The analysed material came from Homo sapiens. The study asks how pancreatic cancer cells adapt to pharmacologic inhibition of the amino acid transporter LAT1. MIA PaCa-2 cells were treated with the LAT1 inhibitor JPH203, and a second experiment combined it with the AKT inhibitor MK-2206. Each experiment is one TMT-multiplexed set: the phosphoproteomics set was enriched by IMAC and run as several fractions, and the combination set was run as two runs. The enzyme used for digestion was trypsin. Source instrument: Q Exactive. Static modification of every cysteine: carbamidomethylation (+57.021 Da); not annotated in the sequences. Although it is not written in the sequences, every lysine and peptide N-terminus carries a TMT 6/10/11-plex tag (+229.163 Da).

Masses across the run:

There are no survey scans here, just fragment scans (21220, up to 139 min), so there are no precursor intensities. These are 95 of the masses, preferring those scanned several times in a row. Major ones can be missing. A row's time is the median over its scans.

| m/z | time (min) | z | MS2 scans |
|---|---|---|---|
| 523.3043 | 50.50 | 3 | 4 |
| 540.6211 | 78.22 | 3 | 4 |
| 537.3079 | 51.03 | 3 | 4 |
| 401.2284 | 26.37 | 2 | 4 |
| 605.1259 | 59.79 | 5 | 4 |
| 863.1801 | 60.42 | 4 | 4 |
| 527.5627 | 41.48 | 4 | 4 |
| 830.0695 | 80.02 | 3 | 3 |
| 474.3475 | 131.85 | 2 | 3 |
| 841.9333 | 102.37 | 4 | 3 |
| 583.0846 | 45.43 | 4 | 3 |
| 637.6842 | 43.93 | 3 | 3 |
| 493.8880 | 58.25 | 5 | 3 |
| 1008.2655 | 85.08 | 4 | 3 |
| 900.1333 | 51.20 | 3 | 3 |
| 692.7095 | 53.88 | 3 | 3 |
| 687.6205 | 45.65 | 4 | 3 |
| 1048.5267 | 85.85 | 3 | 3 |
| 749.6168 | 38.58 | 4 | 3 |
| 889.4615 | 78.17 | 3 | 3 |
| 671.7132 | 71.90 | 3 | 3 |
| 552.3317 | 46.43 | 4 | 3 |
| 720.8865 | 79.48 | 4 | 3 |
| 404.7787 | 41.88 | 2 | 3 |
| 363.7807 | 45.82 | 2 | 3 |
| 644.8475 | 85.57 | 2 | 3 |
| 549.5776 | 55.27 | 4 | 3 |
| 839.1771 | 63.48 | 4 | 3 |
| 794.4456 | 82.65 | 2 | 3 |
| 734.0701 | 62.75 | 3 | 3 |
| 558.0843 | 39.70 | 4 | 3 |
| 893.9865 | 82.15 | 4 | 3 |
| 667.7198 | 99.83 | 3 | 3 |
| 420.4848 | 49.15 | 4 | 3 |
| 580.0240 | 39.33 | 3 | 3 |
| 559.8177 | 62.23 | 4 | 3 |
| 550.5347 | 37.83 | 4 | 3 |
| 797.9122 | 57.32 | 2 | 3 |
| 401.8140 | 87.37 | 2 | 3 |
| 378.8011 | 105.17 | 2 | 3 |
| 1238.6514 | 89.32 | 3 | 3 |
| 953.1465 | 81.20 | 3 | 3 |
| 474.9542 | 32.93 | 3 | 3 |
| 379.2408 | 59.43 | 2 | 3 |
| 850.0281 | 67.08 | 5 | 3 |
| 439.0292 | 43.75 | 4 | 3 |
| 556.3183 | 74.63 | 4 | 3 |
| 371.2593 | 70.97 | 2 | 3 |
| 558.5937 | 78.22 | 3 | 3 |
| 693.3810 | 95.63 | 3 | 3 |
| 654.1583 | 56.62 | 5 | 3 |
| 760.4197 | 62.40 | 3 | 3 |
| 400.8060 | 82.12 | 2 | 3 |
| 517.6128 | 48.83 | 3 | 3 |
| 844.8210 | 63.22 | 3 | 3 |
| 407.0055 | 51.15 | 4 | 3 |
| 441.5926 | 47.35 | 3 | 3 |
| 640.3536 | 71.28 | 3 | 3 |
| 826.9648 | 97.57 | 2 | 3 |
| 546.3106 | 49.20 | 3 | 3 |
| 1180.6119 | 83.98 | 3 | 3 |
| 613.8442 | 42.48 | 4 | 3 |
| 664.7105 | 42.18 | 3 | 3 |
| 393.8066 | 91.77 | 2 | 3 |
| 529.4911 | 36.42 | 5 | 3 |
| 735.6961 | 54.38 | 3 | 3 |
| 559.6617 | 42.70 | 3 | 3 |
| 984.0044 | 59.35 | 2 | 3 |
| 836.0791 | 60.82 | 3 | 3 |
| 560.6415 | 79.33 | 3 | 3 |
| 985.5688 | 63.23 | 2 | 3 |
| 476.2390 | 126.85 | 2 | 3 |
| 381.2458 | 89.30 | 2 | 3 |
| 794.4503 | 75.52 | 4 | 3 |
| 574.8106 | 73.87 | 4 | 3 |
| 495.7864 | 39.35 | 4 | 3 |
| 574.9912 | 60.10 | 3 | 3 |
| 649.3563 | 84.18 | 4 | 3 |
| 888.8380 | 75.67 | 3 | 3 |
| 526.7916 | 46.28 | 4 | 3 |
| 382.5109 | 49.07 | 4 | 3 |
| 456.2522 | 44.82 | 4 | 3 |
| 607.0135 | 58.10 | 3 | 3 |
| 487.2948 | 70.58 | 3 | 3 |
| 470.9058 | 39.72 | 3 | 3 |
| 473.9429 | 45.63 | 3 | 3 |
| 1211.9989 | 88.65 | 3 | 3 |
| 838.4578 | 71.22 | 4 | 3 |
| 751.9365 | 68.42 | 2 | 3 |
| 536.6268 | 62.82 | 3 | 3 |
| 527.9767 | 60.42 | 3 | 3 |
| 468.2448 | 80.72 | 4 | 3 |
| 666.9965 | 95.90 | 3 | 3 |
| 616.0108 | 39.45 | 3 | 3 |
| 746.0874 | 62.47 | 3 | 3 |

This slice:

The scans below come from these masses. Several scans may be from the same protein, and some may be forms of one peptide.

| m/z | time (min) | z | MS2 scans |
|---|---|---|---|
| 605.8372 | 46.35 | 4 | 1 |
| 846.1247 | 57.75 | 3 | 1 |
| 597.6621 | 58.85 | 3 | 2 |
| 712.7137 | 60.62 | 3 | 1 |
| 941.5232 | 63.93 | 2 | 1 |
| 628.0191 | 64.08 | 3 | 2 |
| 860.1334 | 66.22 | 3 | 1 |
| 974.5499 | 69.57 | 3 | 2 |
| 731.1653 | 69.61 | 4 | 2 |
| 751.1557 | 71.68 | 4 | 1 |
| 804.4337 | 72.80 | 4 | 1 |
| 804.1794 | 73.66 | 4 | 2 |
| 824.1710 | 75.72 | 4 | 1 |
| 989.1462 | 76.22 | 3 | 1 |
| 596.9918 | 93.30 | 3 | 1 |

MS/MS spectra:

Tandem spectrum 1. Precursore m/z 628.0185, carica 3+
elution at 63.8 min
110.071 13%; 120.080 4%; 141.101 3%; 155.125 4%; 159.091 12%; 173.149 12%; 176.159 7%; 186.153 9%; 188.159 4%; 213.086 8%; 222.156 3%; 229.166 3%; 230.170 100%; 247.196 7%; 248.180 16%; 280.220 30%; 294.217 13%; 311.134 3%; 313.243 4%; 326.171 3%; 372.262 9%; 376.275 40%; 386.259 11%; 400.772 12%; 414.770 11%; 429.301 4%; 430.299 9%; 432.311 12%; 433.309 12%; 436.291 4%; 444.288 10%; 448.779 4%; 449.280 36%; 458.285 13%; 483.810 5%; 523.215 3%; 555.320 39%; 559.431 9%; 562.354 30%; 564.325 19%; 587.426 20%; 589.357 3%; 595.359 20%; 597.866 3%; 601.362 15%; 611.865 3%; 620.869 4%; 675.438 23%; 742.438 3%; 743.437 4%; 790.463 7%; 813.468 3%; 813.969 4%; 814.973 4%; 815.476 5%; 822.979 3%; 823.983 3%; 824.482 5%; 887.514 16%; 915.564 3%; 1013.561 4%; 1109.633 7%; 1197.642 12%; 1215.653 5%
Possible peptides:
1. KPSGS(+79.97)PDLWK (0.99)
Ion assignments:
* 159.091 = imm W
* 213.086 = internal-PD
* 230.170 = cleaved tag
* 294.217 = b1++
* 326.171 = internal-PDL
* 376.275 = y1+
* 386.259 = b3++
* 414.770 = b4++
* 449.280 = b5-H3PO4++
* 555.320 = b7-H3PO4++
* 559.431 = a1+
* 562.354 = y2+
* 587.426 = b1+
* 595.359 = precursor-H3PO4+++
* 611.865 = b8-H3PO4++
* 675.438 = y3+
* 790.463 = y4+
* 887.514 = y5+
* 1013.561 = y7-H3PO4+
* 1109.633 = b7-H3PO4+
* 1197.642 = y9-H3PO4+

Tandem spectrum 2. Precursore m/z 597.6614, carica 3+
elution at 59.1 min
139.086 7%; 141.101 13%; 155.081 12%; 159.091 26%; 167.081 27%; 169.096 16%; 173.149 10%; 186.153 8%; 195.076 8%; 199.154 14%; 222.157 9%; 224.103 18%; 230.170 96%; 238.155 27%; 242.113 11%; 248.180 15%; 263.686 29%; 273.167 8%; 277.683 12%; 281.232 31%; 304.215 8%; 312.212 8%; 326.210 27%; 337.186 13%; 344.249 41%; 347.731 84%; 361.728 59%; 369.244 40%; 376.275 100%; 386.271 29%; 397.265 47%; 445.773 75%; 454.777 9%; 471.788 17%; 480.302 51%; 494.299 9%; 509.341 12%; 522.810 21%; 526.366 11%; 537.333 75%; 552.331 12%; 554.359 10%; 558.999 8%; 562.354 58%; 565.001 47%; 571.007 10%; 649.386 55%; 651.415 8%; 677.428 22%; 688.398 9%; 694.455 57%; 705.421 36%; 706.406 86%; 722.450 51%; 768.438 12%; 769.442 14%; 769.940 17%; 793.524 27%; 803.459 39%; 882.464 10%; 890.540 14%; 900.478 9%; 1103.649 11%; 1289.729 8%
Possible peptides:
1. RPAPAVS(+79.97)PGSWK (0.99)
Ion assignments:
* 141.101 = internal-PA-CO
* 155.081 = internal-PG
* 159.091 = imm W
* 169.096 = internal-PA
* 224.103 = internal-PGS-H2O
* 230.170 = cleaved tag
* 242.113 = internal-PGS
* 273.167 = y2-NH3++
* 277.683 = b3++
* 326.210 = b4++
* 337.186 = internal-PAPA
* 361.728 = b5++
* 376.275 = y1+
* 386.271 = b1+
* 445.773 = b7-H3PO4++
* 494.299 = b8-H3PO4++
* 522.810 = b9-H3PO4++
* 526.366 = a3+
* 537.333 = b3-NH3+
* 554.359 = b3+
* 562.354 = y2+
* 565.001 = precursor-H3PO4+++
* 649.386 = y3+
* 651.415 = b4+
* 688.398 = y4-H2O+
* 694.455 = a5+
* 705.421 = b5-NH3+
* 706.406 = y4+
* 722.450 = b5+
* 803.459 = y5+
* 890.540 = b7-H3PO4+

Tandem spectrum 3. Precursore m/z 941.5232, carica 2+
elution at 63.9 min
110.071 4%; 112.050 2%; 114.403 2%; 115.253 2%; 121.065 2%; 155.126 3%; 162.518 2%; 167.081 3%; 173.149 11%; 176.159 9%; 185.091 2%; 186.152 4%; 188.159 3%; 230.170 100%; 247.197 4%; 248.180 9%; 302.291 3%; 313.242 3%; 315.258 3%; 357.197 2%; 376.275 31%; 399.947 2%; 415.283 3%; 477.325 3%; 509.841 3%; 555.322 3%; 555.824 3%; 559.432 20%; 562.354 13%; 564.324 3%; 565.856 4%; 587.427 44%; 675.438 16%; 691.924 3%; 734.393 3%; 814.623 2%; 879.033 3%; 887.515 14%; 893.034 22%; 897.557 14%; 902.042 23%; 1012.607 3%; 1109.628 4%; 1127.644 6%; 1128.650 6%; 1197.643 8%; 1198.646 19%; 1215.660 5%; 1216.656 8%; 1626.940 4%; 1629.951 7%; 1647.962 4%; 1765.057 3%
The same neutral mass as scan 1, in a different charge state and at about the same time. The peaks in common include that scan's b1+, y1+, y2+, y3+ and y5+.
Possible peptides:
1. KPSGS(+79.97)PDLWK (0.90)
2. KPS(+79.97)GSPDLWK (0.10)
Localization is not certain.
Ion assignments (first sequence):
* 230.170 = cleaved tag
* 376.275 = y1+
* 555.322 = b7-H3PO4++
* 555.824 = b7-H3PO4++ 13C
* 559.432 = a1+
* 562.354 = y2+
* 587.427 = b1+
* 675.438 = y3+
* 887.515 = y5+
* 897.557 = b5-H3PO4+
* 1109.628 = b7-H3PO4+
* 1197.643 = y9-H3PO4+

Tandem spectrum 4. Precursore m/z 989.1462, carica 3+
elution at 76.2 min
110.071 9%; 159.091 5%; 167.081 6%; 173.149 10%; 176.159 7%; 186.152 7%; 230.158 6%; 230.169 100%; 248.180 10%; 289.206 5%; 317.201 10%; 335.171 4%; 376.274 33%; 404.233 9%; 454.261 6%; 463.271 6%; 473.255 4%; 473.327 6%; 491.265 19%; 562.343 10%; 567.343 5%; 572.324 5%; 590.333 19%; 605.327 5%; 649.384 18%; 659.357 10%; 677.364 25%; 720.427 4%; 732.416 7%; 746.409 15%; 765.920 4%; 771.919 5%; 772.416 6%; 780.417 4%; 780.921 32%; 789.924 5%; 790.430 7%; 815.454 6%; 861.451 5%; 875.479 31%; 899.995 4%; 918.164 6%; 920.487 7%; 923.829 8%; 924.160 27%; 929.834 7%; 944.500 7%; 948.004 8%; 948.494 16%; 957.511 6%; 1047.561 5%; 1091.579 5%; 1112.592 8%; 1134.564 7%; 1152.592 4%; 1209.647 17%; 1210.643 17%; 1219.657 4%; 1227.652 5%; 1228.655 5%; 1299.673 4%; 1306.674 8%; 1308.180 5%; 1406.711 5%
Possible peptides:
1. SSSVSPSSWKS(+79.97)PPAS(+79.97)PESWK (0.99)
Ion assignments:
* 159.091 = imm W
* 230.169 = cleaved tag
* 289.206 = a1+
* 317.201 = b1+
* 376.274 = y1+
* 404.233 = b2+
* 463.271 = a3+
* 473.255 = b3-H2O+
* 491.265 = b3+
* 572.324 = b4-H2O+
* 590.333 = b4+
* 605.327 = y9-H3PO4++
* 649.384 = y3+
* 659.357 = b5-H2O+
* 677.364 = b5+
* 746.409 = b10++
* 780.921 = b11-H3PO4++
* 815.454 = internal-PSSWK
* 861.451 = b7+
* 875.479 = y5+
* 944.500 = y6-H3PO4+
* 1112.592 = y8-H3PO4+
* 1134.564 = b9+
* 1209.647 = y9-H3PO4+
* 1210.643 = y9-H3PO4+ 13C

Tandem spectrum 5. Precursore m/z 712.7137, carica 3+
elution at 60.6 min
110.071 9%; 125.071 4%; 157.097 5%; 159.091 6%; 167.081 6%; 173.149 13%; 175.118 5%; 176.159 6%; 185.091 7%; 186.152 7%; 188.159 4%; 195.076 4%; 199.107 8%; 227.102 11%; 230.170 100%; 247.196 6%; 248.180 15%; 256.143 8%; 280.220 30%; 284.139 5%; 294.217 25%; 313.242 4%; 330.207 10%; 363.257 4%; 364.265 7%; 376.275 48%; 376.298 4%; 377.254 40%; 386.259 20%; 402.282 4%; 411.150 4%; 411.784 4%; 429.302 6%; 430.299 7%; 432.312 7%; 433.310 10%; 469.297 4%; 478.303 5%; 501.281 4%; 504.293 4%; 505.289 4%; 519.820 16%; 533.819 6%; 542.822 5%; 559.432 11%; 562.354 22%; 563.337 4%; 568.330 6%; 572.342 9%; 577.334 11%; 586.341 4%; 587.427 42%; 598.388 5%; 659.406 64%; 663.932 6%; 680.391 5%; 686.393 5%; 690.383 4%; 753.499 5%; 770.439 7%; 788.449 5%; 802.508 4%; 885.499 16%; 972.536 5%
Possible peptides:
1. KPS(+79.97)PSESPEPWK (0.85)
2. KPSPS(+79.97)ESPEPWK (0.10)
Localization is not certain.
Ion assignments (first sequence):
* 157.097 = internal-PS-CO
* 159.091 = imm W
* 167.081 = internal-PS-H2O
* 185.091 = internal-PS
* 199.107 = internal-PE-CO
* 227.102 = internal-PE
* 230.170 = cleaved tag
* 256.143 = internal-PW-CO
* 284.139 = internal-PW
* 294.217 = b1++
* 330.207 = y3++
* 376.275 = y1+
* 377.254 = b3-H3PO4++
* 469.297 = b5-H3PO4++
* 533.819 = b6-H3PO4++
* 559.432 = a1+
* 562.354 = y2+
* 577.334 = b7-H3PO4++
* 587.427 = b1+
* 659.406 = y3+
* 690.383 = b9-H3PO4++
* 753.499 = b3-H3PO4+
* 770.439 = y4-H2O+
* 788.449 = y4+
* 885.499 = y5+
* 972.536 = y6+

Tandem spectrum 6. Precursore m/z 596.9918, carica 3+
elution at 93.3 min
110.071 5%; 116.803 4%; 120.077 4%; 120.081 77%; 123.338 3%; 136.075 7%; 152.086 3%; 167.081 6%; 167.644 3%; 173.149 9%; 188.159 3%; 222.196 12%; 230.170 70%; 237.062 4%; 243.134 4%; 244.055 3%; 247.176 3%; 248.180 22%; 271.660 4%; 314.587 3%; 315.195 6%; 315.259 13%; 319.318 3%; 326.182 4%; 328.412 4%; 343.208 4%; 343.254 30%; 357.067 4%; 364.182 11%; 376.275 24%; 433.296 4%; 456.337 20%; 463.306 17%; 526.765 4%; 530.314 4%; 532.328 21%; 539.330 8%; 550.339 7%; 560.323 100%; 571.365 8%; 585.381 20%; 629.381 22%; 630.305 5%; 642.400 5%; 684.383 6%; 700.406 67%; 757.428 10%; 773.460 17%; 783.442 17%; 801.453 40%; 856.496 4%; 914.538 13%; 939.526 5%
Possible peptides:
1. LLEDTLFPS(+79.97)SK via the M+1 peak (0.98)
Ion assignments:
* 120.081 = imm F
* 230.170 = cleaved tag
* 243.134 = internal-LE
* 315.195 = y4-H3PO4++
* 315.259 = a1+
* 343.254 = b1+
* 364.182 = y4++
* 376.275 = y1+
* 456.337 = b2+
* 463.306 = y2+
* 532.328 = y3-H3PO4+
* 585.381 = b3+
* 629.381 = y4-H3PO4+
* 630.305 = y3+
* 700.406 = b4+
* 773.460 = a5+
* 783.442 = b5-H2O+
* 801.453 = b5+
* 914.538 = b6+

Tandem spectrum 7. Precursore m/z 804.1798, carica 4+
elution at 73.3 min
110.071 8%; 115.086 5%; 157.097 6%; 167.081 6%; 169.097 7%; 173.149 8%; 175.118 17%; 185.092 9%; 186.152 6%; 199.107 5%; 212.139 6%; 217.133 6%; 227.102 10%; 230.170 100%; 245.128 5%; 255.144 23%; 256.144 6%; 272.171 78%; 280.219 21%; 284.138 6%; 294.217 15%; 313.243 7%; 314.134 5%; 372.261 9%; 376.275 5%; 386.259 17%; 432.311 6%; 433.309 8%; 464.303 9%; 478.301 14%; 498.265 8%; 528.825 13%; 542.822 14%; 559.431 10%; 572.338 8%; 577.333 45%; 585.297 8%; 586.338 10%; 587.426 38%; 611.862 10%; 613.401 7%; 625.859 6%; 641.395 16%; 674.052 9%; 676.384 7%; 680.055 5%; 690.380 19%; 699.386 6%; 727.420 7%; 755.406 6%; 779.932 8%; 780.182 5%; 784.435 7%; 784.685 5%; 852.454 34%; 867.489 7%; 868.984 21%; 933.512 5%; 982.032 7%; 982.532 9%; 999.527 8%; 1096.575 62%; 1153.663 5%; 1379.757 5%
Relative to scan 5, this peptide measures about 1077.57 Da heavier. The peaks in common include scan 5's b1+ and b1++. Moved by the same mass, divided by the ion's charge: that scan's y3++ to 868.984 (y13++ here).
Possible peptides:
1. KPSPSES(+79.97)PEPWKPFPAVSPEPR (0.99)
Ion assignments:
* 157.097 = internal-PS-CO
* 167.081 = internal-PS-H2O
* 169.097 = internal-PA
* 175.118 = y1+
* 185.092 = internal-PS
* 199.107 = internal-PE-CO
* 217.133 = internal-PF-CO
* 227.102 = internal-PE
* 230.170 = cleaved tag
* 245.128 = internal-PF
* 255.144 = y2-NH3+
* 256.144 = internal-PW-CO
* 272.171 = y2+
* 284.138 = internal-PW
* 294.217 = b1++
* 314.134 = internal-PSE
* 386.259 = b3++
* 478.301 = b5++
* 498.265 = y4+
* 542.822 = b6++
* 559.431 = a1+
* 577.333 = b7-H3PO4++
* 585.297 = y5+
* 587.426 = b1+
* 625.859 = b8-H3PO4++
* 641.395 = internal-PWK
* 690.380 = b9-H3PO4++
* 727.420 = y11++
* 755.406 = y7+
* 852.454 = y8+
* 867.489 = internal-PEPWK
* 868.984 = y13++
* 933.512 = y14++
* 982.032 = y15++
* 982.532 = y15++ 13C
* 999.527 = y9+
* 1096.575 = y10+
* 1153.663 = b7-H3PO4+
* 1379.757 = b9-H3PO4+

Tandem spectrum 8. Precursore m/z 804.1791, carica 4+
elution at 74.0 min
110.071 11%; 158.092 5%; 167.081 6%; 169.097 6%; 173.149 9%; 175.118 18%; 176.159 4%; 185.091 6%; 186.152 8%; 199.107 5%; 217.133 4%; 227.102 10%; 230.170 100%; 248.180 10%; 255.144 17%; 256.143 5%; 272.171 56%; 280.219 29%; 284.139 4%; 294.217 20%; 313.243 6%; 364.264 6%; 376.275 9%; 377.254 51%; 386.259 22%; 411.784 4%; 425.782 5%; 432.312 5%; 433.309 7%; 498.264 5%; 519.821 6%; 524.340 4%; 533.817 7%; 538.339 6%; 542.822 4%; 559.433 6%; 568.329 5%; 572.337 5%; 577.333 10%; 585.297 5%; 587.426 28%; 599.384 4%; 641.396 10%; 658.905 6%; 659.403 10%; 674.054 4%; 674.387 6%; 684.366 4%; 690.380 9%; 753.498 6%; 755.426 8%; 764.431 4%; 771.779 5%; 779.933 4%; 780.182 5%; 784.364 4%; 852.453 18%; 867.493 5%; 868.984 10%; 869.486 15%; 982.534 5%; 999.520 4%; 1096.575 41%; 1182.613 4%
Same precursor as scan 7. A modification may sit on another residue here, which would move the fragments between the two sites. Recurring here: scan 7's y1+, y2+, y4+, y5+, y8+, y9+, y10+ and y13++.
Possible peptides:
1. KPS(+79.97)PSESPEPWKPFPAVSPEPR (0.90)
Ion assignments:
* 158.092 = y1-NH3+
* 167.081 = internal-PS-H2O
* 169.097 = internal-PA
* 175.118 = y1+
* 185.091 = internal-PS
* 199.107 = internal-PE-CO
* 227.102 = internal-PE
* 230.170 = cleaved tag
* 255.144 = y2-NH3+
* 256.143 = internal-PW-CO
* 272.171 = y2+
* 284.139 = internal-PW
* 294.217 = b1++
* 377.254 = b3-H3PO4++
* 425.782 = b4-H3PO4++
* 498.264 = y4+
* 533.817 = b6-H3PO4++
* 559.433 = a1+
* 577.333 = b7-H3PO4++
* 585.297 = y5+
* 587.426 = b1+
* 641.396 = internal-PWK
* 684.366 = y6+
* 690.380 = b9-H3PO4++
* 753.498 = b3-H3PO4+
* 852.453 = y8+
* 867.493 = internal-PEPWK
* 868.984 = y13++
* 869.486 = y13++ 13C
* 999.520 = y9+
* 1096.575 = y10+

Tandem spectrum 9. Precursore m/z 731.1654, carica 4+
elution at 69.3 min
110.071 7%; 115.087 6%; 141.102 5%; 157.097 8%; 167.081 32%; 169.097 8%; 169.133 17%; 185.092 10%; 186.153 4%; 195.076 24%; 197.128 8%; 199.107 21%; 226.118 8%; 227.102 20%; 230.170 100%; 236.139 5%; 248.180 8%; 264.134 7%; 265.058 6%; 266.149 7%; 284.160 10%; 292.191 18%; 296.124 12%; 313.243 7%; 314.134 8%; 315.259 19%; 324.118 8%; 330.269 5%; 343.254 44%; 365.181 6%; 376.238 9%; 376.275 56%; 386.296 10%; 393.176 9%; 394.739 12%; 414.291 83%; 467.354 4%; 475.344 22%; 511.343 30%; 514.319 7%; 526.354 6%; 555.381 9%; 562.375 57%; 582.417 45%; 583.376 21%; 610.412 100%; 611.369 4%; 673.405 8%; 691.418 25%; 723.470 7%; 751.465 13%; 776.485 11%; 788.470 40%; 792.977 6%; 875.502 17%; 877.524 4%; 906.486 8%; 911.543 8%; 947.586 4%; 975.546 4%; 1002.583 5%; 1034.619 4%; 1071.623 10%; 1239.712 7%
Possible peptides:
1. LAPVPS(+79.97)PEPQKPAPVSPESVK (0.99)
Ion assignments:
* 141.102 = internal-AP-CO
* 157.097 = internal-SP-CO
* 167.081 = internal-SP-H2O
* 169.097 = internal-AP
* 169.133 = internal-PV-CO
* 185.092 = internal-SP
* 197.128 = internal-PV
* 199.107 = internal-PE-CO
* 226.118 = internal-PQ
* 227.102 = internal-PE
* 230.170 = cleaved tag
* 265.058 = internal-PS(+79.97)
* 266.149 = internal-PAP
* 284.160 = internal-PVS
* 296.124 = internal-SPE-H2O
* 314.134 = internal-SPE
* 315.259 = a1+
* 343.254 = b1+
* 376.275 = y1+
* 386.296 = a2+
* 394.739 = y5++
* 414.291 = b2+
* 475.344 = y2+
* 511.343 = b3+
* 526.354 = internal-KPA
* 562.375 = y3+
* 582.417 = a4+
* 583.376 = internal-PQK
* 610.412 = b4+
* 673.405 = y4-H2O+
* 691.418 = y4+
* 751.465 = internal-PQKPA
* 776.485 = b6-H3PO4+
* 788.470 = y5+
* 792.977 = b11-H3PO4++
* 875.502 = y6+
* 911.543 = y13++
* 1002.583 = b8-H3PO4+
* 1071.623 = y8+
* 1239.712 = y10+

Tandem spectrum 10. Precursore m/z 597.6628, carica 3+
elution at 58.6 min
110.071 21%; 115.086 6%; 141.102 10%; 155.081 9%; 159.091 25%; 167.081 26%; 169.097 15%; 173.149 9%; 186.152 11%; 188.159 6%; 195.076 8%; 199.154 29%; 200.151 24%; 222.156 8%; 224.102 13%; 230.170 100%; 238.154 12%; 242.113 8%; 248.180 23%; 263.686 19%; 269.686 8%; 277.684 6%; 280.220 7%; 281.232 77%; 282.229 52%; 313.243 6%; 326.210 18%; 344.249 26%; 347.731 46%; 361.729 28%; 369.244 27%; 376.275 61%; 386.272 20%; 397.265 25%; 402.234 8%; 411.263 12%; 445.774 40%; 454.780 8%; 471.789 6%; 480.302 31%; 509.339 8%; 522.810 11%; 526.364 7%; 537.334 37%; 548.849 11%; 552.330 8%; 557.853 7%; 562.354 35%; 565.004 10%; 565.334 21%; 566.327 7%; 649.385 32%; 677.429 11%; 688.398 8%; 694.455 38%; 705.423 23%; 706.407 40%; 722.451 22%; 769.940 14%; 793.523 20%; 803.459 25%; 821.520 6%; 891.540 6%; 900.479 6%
The same precursor as scan 2. The peaks in common include that scan's b4++, b5+, b5++, y1+, y2+, y3+, y4+ and y5+.
Possible peptides:
1. RPAPAVS(+79.97)PGSWK (0.99)
Ion assignments:
* 159.091 = imm W
* 224.102 = internal-PGS-H2O
* 230.170 = cleaved tag
* 242.113 = internal-PGS
* 277.684 = b3++
* 326.210 = b4++
* 361.729 = b5++
* 376.275 = y1+
* 386.272 = b1+
* 402.234 = y5++
* 411.263 = b6++
* 445.774 = b7-H3PO4++
* 522.810 = b9-H3PO4++
* 526.364 = a3+
* 537.334 = b3-NH3+
* 562.354 = y2+
* 565.004 = precursor-H3PO4+++
* 566.327 = b10-H3PO4++
* 649.385 = y3+
* 688.398 = y4-H2O+
* 694.455 = a5+
* 705.423 = b5-NH3+
* 706.407 = y4+
* 722.451 = b5+
* 793.523 = a6+
* 803.459 = y5+
* 821.520 = b6+

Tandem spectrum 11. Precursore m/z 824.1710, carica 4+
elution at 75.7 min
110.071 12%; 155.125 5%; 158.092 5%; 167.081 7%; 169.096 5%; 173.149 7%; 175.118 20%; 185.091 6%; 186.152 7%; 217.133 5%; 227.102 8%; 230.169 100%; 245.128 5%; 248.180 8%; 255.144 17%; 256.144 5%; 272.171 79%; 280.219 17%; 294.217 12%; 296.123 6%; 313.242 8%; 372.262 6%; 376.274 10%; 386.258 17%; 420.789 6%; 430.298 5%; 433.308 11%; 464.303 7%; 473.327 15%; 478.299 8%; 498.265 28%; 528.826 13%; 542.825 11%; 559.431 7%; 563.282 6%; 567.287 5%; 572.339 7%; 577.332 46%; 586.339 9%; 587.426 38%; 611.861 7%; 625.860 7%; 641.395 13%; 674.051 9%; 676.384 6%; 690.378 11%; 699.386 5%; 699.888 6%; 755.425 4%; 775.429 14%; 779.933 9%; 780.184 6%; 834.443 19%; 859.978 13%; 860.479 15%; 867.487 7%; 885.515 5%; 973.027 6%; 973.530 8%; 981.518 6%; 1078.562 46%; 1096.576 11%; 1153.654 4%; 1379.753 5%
Relative to scan 7, this peptide measures about 79.96 Da heavier. Shared peaks include scan 7's b1+, b1++, b3++, b5++, b6++, y1+, y2+ and y4+.
Possible peptides:
1. KPSPSES(+79.97)PEPWKPFPAVS(+79.97)PEPR (0.99)
Ion assignments:
* 158.092 = y1-NH3+
* 167.081 = internal-PS-H2O
* 169.096 = internal-PA
* 175.118 = y1+
* 185.091 = internal-PS
* 217.133 = internal-PF-CO
* 227.102 = internal-PE
* 230.169 = cleaved tag
* 245.128 = internal-PF
* 255.144 = y2-NH3+
* 272.171 = y2+
* 294.217 = b1++
* 386.258 = b3++
* 478.299 = b5++
* 498.265 = y4+
* 542.825 = b6++
* 559.431 = a1+
* 567.287 = y5-H3PO4+
* 577.332 = b7-H3PO4++
* 587.426 = b1+
* 625.860 = b8-H3PO4++
* 641.395 = internal-PWK
* 690.378 = b9-H3PO4++
* 834.443 = y8-H3PO4+
* 859.978 = y13-H3PO4++
* 860.479 = y13-H3PO4++ 13C
* 867.487 = internal-PEPWK
* 885.515 = internal-PWKPF
* 973.027 = y15-H3PO4++
* 973.530 = y15-H3PO4++ 13C
* 981.518 = y9-H3PO4+
* 1078.562 = y10-H3PO4+
* 1153.654 = b7-H3PO4+
* 1379.753 = b9-H3PO4+

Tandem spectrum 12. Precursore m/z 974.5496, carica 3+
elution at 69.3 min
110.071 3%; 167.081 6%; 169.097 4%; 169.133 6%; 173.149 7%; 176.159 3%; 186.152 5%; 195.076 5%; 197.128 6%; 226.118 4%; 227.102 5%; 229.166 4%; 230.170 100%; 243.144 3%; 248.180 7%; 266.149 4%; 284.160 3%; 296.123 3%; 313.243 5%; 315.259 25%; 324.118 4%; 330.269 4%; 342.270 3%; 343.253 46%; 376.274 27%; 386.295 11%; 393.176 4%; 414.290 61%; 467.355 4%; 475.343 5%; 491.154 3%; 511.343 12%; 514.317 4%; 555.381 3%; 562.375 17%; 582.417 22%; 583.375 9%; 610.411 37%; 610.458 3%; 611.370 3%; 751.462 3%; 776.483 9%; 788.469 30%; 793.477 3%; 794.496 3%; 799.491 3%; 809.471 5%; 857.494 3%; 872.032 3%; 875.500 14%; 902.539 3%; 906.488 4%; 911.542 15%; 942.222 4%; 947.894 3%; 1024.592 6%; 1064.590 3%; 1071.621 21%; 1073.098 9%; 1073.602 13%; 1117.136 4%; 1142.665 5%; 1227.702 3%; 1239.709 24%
Same neutral mass as scan 9, at another charge and at about the same time. Shared peaks include that scan's y1+, y2+, y3+, y5+, y6+, y8+, y10+ and y13++.
Possible peptides:
1. LAPVPS(+79.97)PEPQKPAPVSPESVK (0.99)
Ion assignments:
* 169.097 = internal-AP
* 169.133 = internal-PV-CO
* 197.128 = internal-PV
* 226.118 = internal-PQ
* 227.102 = internal-PE
* 230.170 = cleaved tag
* 266.149 = internal-PAP
* 284.160 = internal-PVS
* 315.259 = a1+
* 343.253 = b1+
* 376.274 = y1+
* 386.295 = a2+
* 414.290 = b2+
* 475.343 = y2+
* 491.154 = internal-PS(+79.97)PE
* 511.343 = b3+
* 562.375 = y3+
* 582.417 = a4+
* 583.375 = internal-PQK
* 610.411 = b4+
* 751.462 = internal-PQKPA
* 776.483 = b6-H3PO4+
* 788.469 = y5+
* 809.471 = internal-PEPQK
* 857.494 = y6-H2O+
* 875.500 = y6+
* 902.539 = y13-H2O++
* 911.542 = y13++
* 1024.592 = y15++
* 1071.621 = y8+
* 1142.665 = y9+
* 1239.709 = y10+

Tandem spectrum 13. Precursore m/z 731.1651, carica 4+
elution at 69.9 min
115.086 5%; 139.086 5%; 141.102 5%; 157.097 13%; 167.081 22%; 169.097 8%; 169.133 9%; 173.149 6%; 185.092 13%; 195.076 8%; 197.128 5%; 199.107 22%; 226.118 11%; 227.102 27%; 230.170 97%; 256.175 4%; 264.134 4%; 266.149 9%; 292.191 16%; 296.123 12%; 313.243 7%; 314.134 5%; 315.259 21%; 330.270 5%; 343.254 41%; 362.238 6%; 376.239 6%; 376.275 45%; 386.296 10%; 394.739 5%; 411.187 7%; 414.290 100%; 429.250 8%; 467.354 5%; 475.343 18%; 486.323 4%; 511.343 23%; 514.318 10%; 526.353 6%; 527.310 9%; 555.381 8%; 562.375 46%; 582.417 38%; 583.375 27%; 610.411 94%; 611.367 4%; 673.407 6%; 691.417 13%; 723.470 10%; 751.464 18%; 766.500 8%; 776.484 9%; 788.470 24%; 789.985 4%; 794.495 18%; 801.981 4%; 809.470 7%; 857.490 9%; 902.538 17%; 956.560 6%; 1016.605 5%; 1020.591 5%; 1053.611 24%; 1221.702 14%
The same precursor as scan 9. A modification may sit on another residue here, which would move the fragments between the two sites. Shared peaks include that scan's b3+, b4+, y1+, y2+, y3+, y4+, y5+ and y5++.
Possible peptides:
1. LAPVPSPEPQKPAPVS(+79.97)PESVK (0.99)
Ion assignments:
* 141.102 = internal-AP-CO
* 157.097 = internal-PS-CO
* 167.081 = internal-PS-H2O
* 169.097 = internal-AP
* 169.133 = internal-PV-CO
* 185.092 = internal-PS
* 197.128 = internal-PV
* 199.107 = internal-PE-CO
* 226.118 = internal-PQ
* 227.102 = internal-PE
* 230.170 = cleaved tag
* 266.149 = internal-PAP
* 296.123 = internal-SPE-H2O
* 314.134 = internal-SPE
* 315.259 = a1+
* 343.254 = b1+
* 376.275 = y1+
* 386.296 = a2+
* 394.739 = y5++
* 411.187 = internal-PSPE
* 414.290 = b2+
* 429.250 = y6-H3PO4++
* 475.343 = y2+
* 486.323 = internal-QK
* 511.343 = b3+
* 526.353 = internal-KPA
* 527.310 = y8-H3PO4++
* 562.375 = y3+
* 582.417 = a4+
* 583.375 = internal-PQK
* 610.411 = b4+
* 673.407 = y4-H2O+
* 691.417 = y4+
* 751.464 = internal-PQKPA
* 766.500 = a6+
* 776.484 = b6-H2O+
* 788.470 = y5+
* 789.985 = y11-H3PO4++
* 794.495 = b6+
* 801.981 = b11++
* 809.470 = internal-PEPQK
* 857.490 = y6-H3PO4+
* 902.538 = y13-H3PO4++
* 956.560 = y7-H3PO4+
* 1020.591 = b8+
* 1053.611 = y8-H3PO4+
* 1221.702 = y10-H3PO4+

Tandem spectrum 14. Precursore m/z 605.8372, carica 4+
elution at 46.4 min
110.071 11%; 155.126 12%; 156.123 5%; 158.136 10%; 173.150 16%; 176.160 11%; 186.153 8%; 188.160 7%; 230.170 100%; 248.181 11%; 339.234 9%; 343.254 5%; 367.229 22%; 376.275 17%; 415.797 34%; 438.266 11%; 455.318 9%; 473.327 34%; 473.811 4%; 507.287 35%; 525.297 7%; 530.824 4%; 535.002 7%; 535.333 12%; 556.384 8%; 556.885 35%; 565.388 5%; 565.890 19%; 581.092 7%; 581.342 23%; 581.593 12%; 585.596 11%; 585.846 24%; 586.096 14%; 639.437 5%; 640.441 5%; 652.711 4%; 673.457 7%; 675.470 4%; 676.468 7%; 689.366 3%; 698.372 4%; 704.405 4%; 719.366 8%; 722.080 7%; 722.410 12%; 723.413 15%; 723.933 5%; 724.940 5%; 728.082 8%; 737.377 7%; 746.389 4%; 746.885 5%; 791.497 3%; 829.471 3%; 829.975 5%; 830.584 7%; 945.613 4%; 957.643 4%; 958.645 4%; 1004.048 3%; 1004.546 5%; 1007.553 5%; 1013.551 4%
Possible peptides:
1. HAS(+79.97)PDKWNDKPK via the M+1 peak (0.65)
2. HAS(+79.97)PDKWN(+0.98)DKPK (0.35)
Deamidation and a 13C precursor both add about 1 Da.
Ion assignments (first sequence):
* 110.071 = imm H
* 230.170 = cleaved tag
* 339.234 = a1+
* 367.229 = b1+
* 376.275 = y1+
* 415.797 = y3++
* 438.266 = b2+
* 455.318 = y2-H2O+
* 473.327 = y2+
* 507.287 = b3-H3PO4+
* 535.002 = y7+++
* 535.333 = y7+++ 13C
* 581.092 = precursor-H3PO4++++
* 581.342 = precursor-H3PO4++++ 13C
* 581.593 = precursor-H3PO4++++ 13C2
* 719.366 = b5-H3PO4+
* 746.389 = b9-H3PO4++
* 746.885 = b9-H3PO4++ 13C
* 830.584 = y3+
* 945.613 = y4+

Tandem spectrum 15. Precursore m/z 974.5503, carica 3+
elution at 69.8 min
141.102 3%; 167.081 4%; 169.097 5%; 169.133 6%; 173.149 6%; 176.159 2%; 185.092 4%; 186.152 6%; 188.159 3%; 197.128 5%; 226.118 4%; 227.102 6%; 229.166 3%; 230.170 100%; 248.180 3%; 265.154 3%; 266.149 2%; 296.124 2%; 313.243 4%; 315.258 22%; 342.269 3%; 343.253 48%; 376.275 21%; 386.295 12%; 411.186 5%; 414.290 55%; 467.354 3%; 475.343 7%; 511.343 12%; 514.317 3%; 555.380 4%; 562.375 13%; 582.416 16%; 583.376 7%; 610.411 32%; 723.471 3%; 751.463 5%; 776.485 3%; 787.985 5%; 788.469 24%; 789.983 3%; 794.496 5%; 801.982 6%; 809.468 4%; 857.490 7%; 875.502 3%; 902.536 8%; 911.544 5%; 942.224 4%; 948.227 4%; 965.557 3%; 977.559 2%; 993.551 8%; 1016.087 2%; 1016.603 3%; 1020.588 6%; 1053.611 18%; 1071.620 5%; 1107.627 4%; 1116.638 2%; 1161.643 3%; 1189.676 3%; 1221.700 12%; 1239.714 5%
The same precursor as scan 12. A modification may sit on another residue here, which would move the fragments between the two sites. Recurring here: scan 12's b1+, b2+, b3+, b4+, y1+, y2+, y3+ and y5+.
Possible peptides:
1. LAPVPSPEPQKPAPVS(+79.97)PESVK (0.99)
Ion assignments:
* 141.102 = internal-AP-CO
* 167.081 = internal-PS-H2O
* 169.097 = internal-AP
* 169.133 = internal-PV-CO
* 185.092 = internal-PS
* 197.128 = internal-PV
* 226.118 = internal-PQ
* 227.102 = internal-PE
* 230.170 = cleaved tag
* 266.149 = internal-PAP
* 315.258 = a1+
* 343.253 = b1+
* 376.275 = y1+
* 386.295 = a2+
* 411.186 = internal-PSPE
* 414.290 = b2+
* 475.343 = y2+
* 511.343 = b3+
* 562.375 = y3+
* 582.416 = a4+
* 583.376 = internal-PQK
* 610.411 = b4+
* 751.463 = internal-PQKPA
* 776.485 = b6-H2O+
* 788.469 = y5+
* 789.983 = y11-H3PO4++
* 794.496 = b6+
* 801.982 = b11++
* 809.468 = internal-PEPQK
* 857.490 = y6-H3PO4+
* 902.536 = y13-H3PO4++
* 1020.588 = b8+
* 1053.611 = y8-H3PO4+
* 1107.627 = y17-H3PO4++
* 1221.700 = y10-H3PO4+

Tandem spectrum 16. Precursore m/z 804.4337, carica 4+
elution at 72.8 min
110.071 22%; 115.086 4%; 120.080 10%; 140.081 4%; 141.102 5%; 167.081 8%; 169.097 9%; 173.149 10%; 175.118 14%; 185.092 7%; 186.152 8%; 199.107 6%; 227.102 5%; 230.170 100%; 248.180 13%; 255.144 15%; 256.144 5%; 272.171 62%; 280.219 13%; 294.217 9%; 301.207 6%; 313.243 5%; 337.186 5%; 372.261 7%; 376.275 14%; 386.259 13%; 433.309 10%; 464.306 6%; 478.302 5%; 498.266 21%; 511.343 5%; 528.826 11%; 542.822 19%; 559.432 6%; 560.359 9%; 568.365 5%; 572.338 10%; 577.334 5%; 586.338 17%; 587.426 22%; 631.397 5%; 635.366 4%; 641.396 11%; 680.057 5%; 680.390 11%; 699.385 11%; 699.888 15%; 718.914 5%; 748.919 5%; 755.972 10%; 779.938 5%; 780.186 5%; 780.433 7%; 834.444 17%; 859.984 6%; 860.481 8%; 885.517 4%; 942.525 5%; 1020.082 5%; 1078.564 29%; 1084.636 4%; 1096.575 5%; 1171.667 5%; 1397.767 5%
Possible peptides:
1. KPSPSESPEPWKPFPAVS(+79.97)PEPR via the M+1 peak (0.99)
Ion assignments:
* 120.080 = imm F
* 141.102 = internal-PA-CO
* 167.081 = internal-PS-H2O
* 169.097 = internal-PA
* 175.118 = y1+
* 185.092 = internal-PS
* 199.107 = internal-PE-CO
* 227.102 = internal-PE
* 230.170 = cleaved tag
* 255.144 = y2-NH3+
* 272.171 = y2+
* 294.217 = b1++
* 386.259 = b3++
* 478.302 = b5++
* 498.266 = y4+
* 542.822 = b6++
* 559.432 = a1+
* 577.334 = b7-H2O++
* 586.338 = b7++
* 587.426 = b1+
* 641.396 = internal-PWK
* 680.057 = b12+++
* 680.390 = b12+++ 13C
* 699.385 = b9++
* 699.888 = b9++ 13C
* 834.444 = y8-H3PO4+
* 859.984 = y13-H3PO4++
* 860.481 = y13-H3PO4++ 13C
* 885.517 = internal-PWKPF
* 1078.564 = y10-H3PO4+
* 1084.636 = b6+
* 1171.667 = b7+
* 1397.767 = b9+

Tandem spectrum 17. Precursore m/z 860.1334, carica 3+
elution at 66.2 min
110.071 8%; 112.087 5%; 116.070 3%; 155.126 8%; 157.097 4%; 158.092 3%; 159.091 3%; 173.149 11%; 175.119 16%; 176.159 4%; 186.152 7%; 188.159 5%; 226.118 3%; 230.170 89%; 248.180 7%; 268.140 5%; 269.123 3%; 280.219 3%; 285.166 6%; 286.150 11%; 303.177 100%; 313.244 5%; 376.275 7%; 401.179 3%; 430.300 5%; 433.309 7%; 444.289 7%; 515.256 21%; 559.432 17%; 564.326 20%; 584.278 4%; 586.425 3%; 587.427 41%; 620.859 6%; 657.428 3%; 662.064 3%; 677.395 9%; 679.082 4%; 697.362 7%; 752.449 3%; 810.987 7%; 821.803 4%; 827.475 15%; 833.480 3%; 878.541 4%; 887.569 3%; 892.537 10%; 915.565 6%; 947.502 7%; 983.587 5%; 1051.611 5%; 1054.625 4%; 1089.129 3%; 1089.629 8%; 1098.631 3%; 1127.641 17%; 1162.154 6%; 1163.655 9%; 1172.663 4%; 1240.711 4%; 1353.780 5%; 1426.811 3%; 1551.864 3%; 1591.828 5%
Possible peptides:
1. KPSGSPDLWKLS(+79.97)PDQR (0.90)
Ion assignments:
* 112.087 = imm R-NH3
* 158.092 = y1-NH3+
* 159.091 = imm W
* 175.119 = y1+
* 230.170 = cleaved tag
* 285.166 = y2-H2O+
* 286.150 = y2-NH3+
* 303.177 = y2+
* 401.179 = y3-NH3+
* 515.256 = y4+
* 559.432 = a1+
* 564.326 = b7++
* 584.278 = y5-H3PO4+
* 587.427 = b1+
* 657.428 = internal-LWK
* 677.395 = y9-H3PO4++
* 697.362 = y6-H3PO4+
* 827.475 = precursor-H3PO4+++
* 887.569 = a5+
* 892.537 = b10++
* 915.565 = b5+
* 947.502 = y15-H3PO4++
* 983.587 = b12-H3PO4++
* 1054.625 = y7-H3PO4+
* 1089.629 = b14-H3PO4++
* 1127.641 = b7+
* 1353.780 = y9-H3PO4+
* 1426.811 = b9+

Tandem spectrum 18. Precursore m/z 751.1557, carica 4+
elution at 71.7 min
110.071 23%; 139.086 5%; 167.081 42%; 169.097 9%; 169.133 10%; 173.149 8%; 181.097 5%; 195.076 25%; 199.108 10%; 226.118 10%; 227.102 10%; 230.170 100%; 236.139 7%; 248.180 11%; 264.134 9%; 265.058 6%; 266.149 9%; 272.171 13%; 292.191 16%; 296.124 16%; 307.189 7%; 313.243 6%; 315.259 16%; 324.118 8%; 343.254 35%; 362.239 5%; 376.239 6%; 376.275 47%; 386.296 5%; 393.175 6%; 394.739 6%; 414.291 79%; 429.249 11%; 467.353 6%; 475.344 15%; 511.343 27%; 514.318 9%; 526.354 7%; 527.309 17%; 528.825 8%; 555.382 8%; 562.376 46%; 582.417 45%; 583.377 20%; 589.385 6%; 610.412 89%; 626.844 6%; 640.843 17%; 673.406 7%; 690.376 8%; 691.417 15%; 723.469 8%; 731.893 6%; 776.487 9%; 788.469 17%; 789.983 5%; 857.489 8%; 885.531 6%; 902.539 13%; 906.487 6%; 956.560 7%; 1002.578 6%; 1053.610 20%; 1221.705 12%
Relative to scan 9, the neutral mass is about 79.96 Da heavier. The peaks in common include that scan's b3+, b4+, y1+, y2+, y3+, y4+, y5+ and y5++.
Possible peptides:
1. LAPVPS(+79.97)PEPQKPAPVS(+79.97)PESVK (0.99)
Ion assignments:
* 169.097 = internal-AP
* 199.108 = internal-PE-CO
* 226.118 = internal-PQ
* 227.102 = internal-PE
* 230.170 = cleaved tag
* 265.058 = internal-PS(+79.97)
* 266.149 = internal-PAP
* 315.259 = a1+
* 343.254 = b1+
* 376.275 = y1+
* 386.296 = a2+
* 394.739 = y5++
* 414.291 = b2+
* 429.249 = y6-H3PO4++
* 475.344 = y2+
* 511.343 = b3+
* 526.354 = internal-KPA
* 527.309 = y8-H3PO4++
* 562.376 = y3+
* 582.417 = a4+
* 583.377 = internal-PQK
* 610.412 = b4+
* 673.406 = y4-H2O+
* 691.417 = y4+
* 776.487 = b6-H3PO4+
* 788.469 = y5+
* 789.983 = y11-H3PO4++
* 857.489 = y6-H3PO4+
* 902.539 = y13-H3PO4++
* 956.560 = y7-H3PO4+
* 1002.578 = b8-H3PO4+
* 1053.610 = y8-H3PO4+
* 1221.705 = y10-H3PO4+

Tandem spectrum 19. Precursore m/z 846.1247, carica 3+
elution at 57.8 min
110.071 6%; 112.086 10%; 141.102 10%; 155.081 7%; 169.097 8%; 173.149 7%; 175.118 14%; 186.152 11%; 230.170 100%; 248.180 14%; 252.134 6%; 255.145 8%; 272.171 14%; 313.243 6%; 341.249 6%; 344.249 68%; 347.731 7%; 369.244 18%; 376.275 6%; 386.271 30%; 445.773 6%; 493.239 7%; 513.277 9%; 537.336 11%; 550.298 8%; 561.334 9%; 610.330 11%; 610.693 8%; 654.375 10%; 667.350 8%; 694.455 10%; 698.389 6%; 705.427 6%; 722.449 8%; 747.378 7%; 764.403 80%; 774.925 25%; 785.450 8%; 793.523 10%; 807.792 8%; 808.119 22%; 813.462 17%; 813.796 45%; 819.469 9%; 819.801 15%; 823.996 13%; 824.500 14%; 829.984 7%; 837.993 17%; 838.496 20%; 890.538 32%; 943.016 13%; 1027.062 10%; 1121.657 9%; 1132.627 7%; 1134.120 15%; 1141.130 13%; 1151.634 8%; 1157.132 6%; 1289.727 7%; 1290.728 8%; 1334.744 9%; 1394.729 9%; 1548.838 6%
Relative to scan 10, the neutral mass is about 745.39 Da heavier. Recurring here: that scan's b1+ and b5+. Moved by the same mass, divided by the ion's charge: that scan's y1+ to 1121.657 (y9+ here), y5+ to 1548.838 (y13+ here), y5++ to 774.925 (y13++ here).
Possible peptides:
1. RPAPAVS(+79.97)PGSWKPGPPGSPR (0.99)
Ion assignments:
* 112.086 = imm R-NH3
* 141.102 = internal-PA-CO
* 155.081 = internal-PG
* 169.097 = internal-PA
* 175.118 = y1+
* 230.170 = cleaved tag
* 252.134 = internal-PGP
* 255.145 = y2-NH3+
* 272.171 = y2+
* 386.271 = b1+
* 445.773 = b7-H3PO4++
* 493.239 = internal-PGPPGS
* 513.277 = y5+
* 537.336 = b3-NH3+
* 561.334 = y9++
* 610.330 = y6+
* 654.375 = y10++
* 667.350 = y7+
* 694.455 = a5+
* 705.427 = b5-NH3+
* 722.449 = b5+
* 747.378 = y8-NH3+
* 764.403 = y8+
* 774.925 = y13++
* 785.450 = internal-PGSWK
* 813.462 = precursor-H3PO4+++
* 813.796 = precursor-H3PO4+++ 13C
* 837.993 = b12-H3PO4++
* 838.496 = b12-H3PO4++ 13C
* 890.538 = b7-H3PO4+
* 943.016 = y17-H3PO4++
* 1027.062 = y19-H3PO4++
* 1121.657 = y9+
* 1132.627 = b19-H3PO4++
* 1289.727 = y10-H2O+
* 1290.728 = y10-H2O+ 13C
* 1548.838 = y13+

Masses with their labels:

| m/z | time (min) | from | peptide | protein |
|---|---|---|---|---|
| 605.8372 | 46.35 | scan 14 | HAS(+79.97)PDKWNDKPK via the M+1 peak (uncertain) | CHAMP1 |
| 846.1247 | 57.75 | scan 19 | RPAPAVS(+79.97)PGSWKPGPPGSPR | CHAMP1 |
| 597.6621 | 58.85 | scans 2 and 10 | RPAPAVS(+79.97)PGSWK | CHAMP1 |
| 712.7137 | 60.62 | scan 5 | KPS(+79.97)PSESPEPWK (site uncertain) | CHAMP1 |
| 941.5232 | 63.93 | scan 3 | KPSGS(+79.97)PDLWK (site uncertain) | CHAMP1 |
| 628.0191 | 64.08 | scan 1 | KPSGS(+79.97)PDLWK | CHAMP1 |
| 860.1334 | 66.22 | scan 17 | KPSGSPDLWKLS(+79.97)PDQR | CHAMP1 |
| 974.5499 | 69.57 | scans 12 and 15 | LAPVPS(+79.97)PEPQKPAPVSPESVK | CHAMP1 |
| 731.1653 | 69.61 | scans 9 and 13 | LAPVPSPEPQKPAPVS(+79.97)PESVK | CHAMP1 |
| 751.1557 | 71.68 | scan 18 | LAPVPS(+79.97)PEPQKPAPVS(+79.97)PESVK | CHAMP1 |
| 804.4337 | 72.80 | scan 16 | KPSPSESPEPWKPFPAVS(+79.97)PEPR via the M+1 peak | CHAMP1 |
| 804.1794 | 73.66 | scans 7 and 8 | KPSPSES(+79.97)PEPWKPFPAVSPEPR | CHAMP1 |
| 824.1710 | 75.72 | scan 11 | KPSPSES(+79.97)PEPWKPFPAVS(+79.97)PEPR | CHAMP1 |
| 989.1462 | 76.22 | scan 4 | SSSVSPSSWKS(+79.97)PPAS(+79.97)PESWK | CHAMP1 |
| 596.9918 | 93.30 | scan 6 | LLEDTLFPS(+79.97)SK via the M+1 peak | CHAMP1 |

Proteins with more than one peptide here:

- Scans 1, 2, 3, 4, 5, 6, 7, 8, 9, 10, 11, 12, 13, 14, 15, 16, 17, 18 and 19: 10 peptides of Chromosome alignment-maintaining phosphoprotein 1 (CHAMP1, Q96JM3). These scans cover residues 85-96, 199-219, 280-321, 372-391, 441-456 and 607-617 of its 812 residues.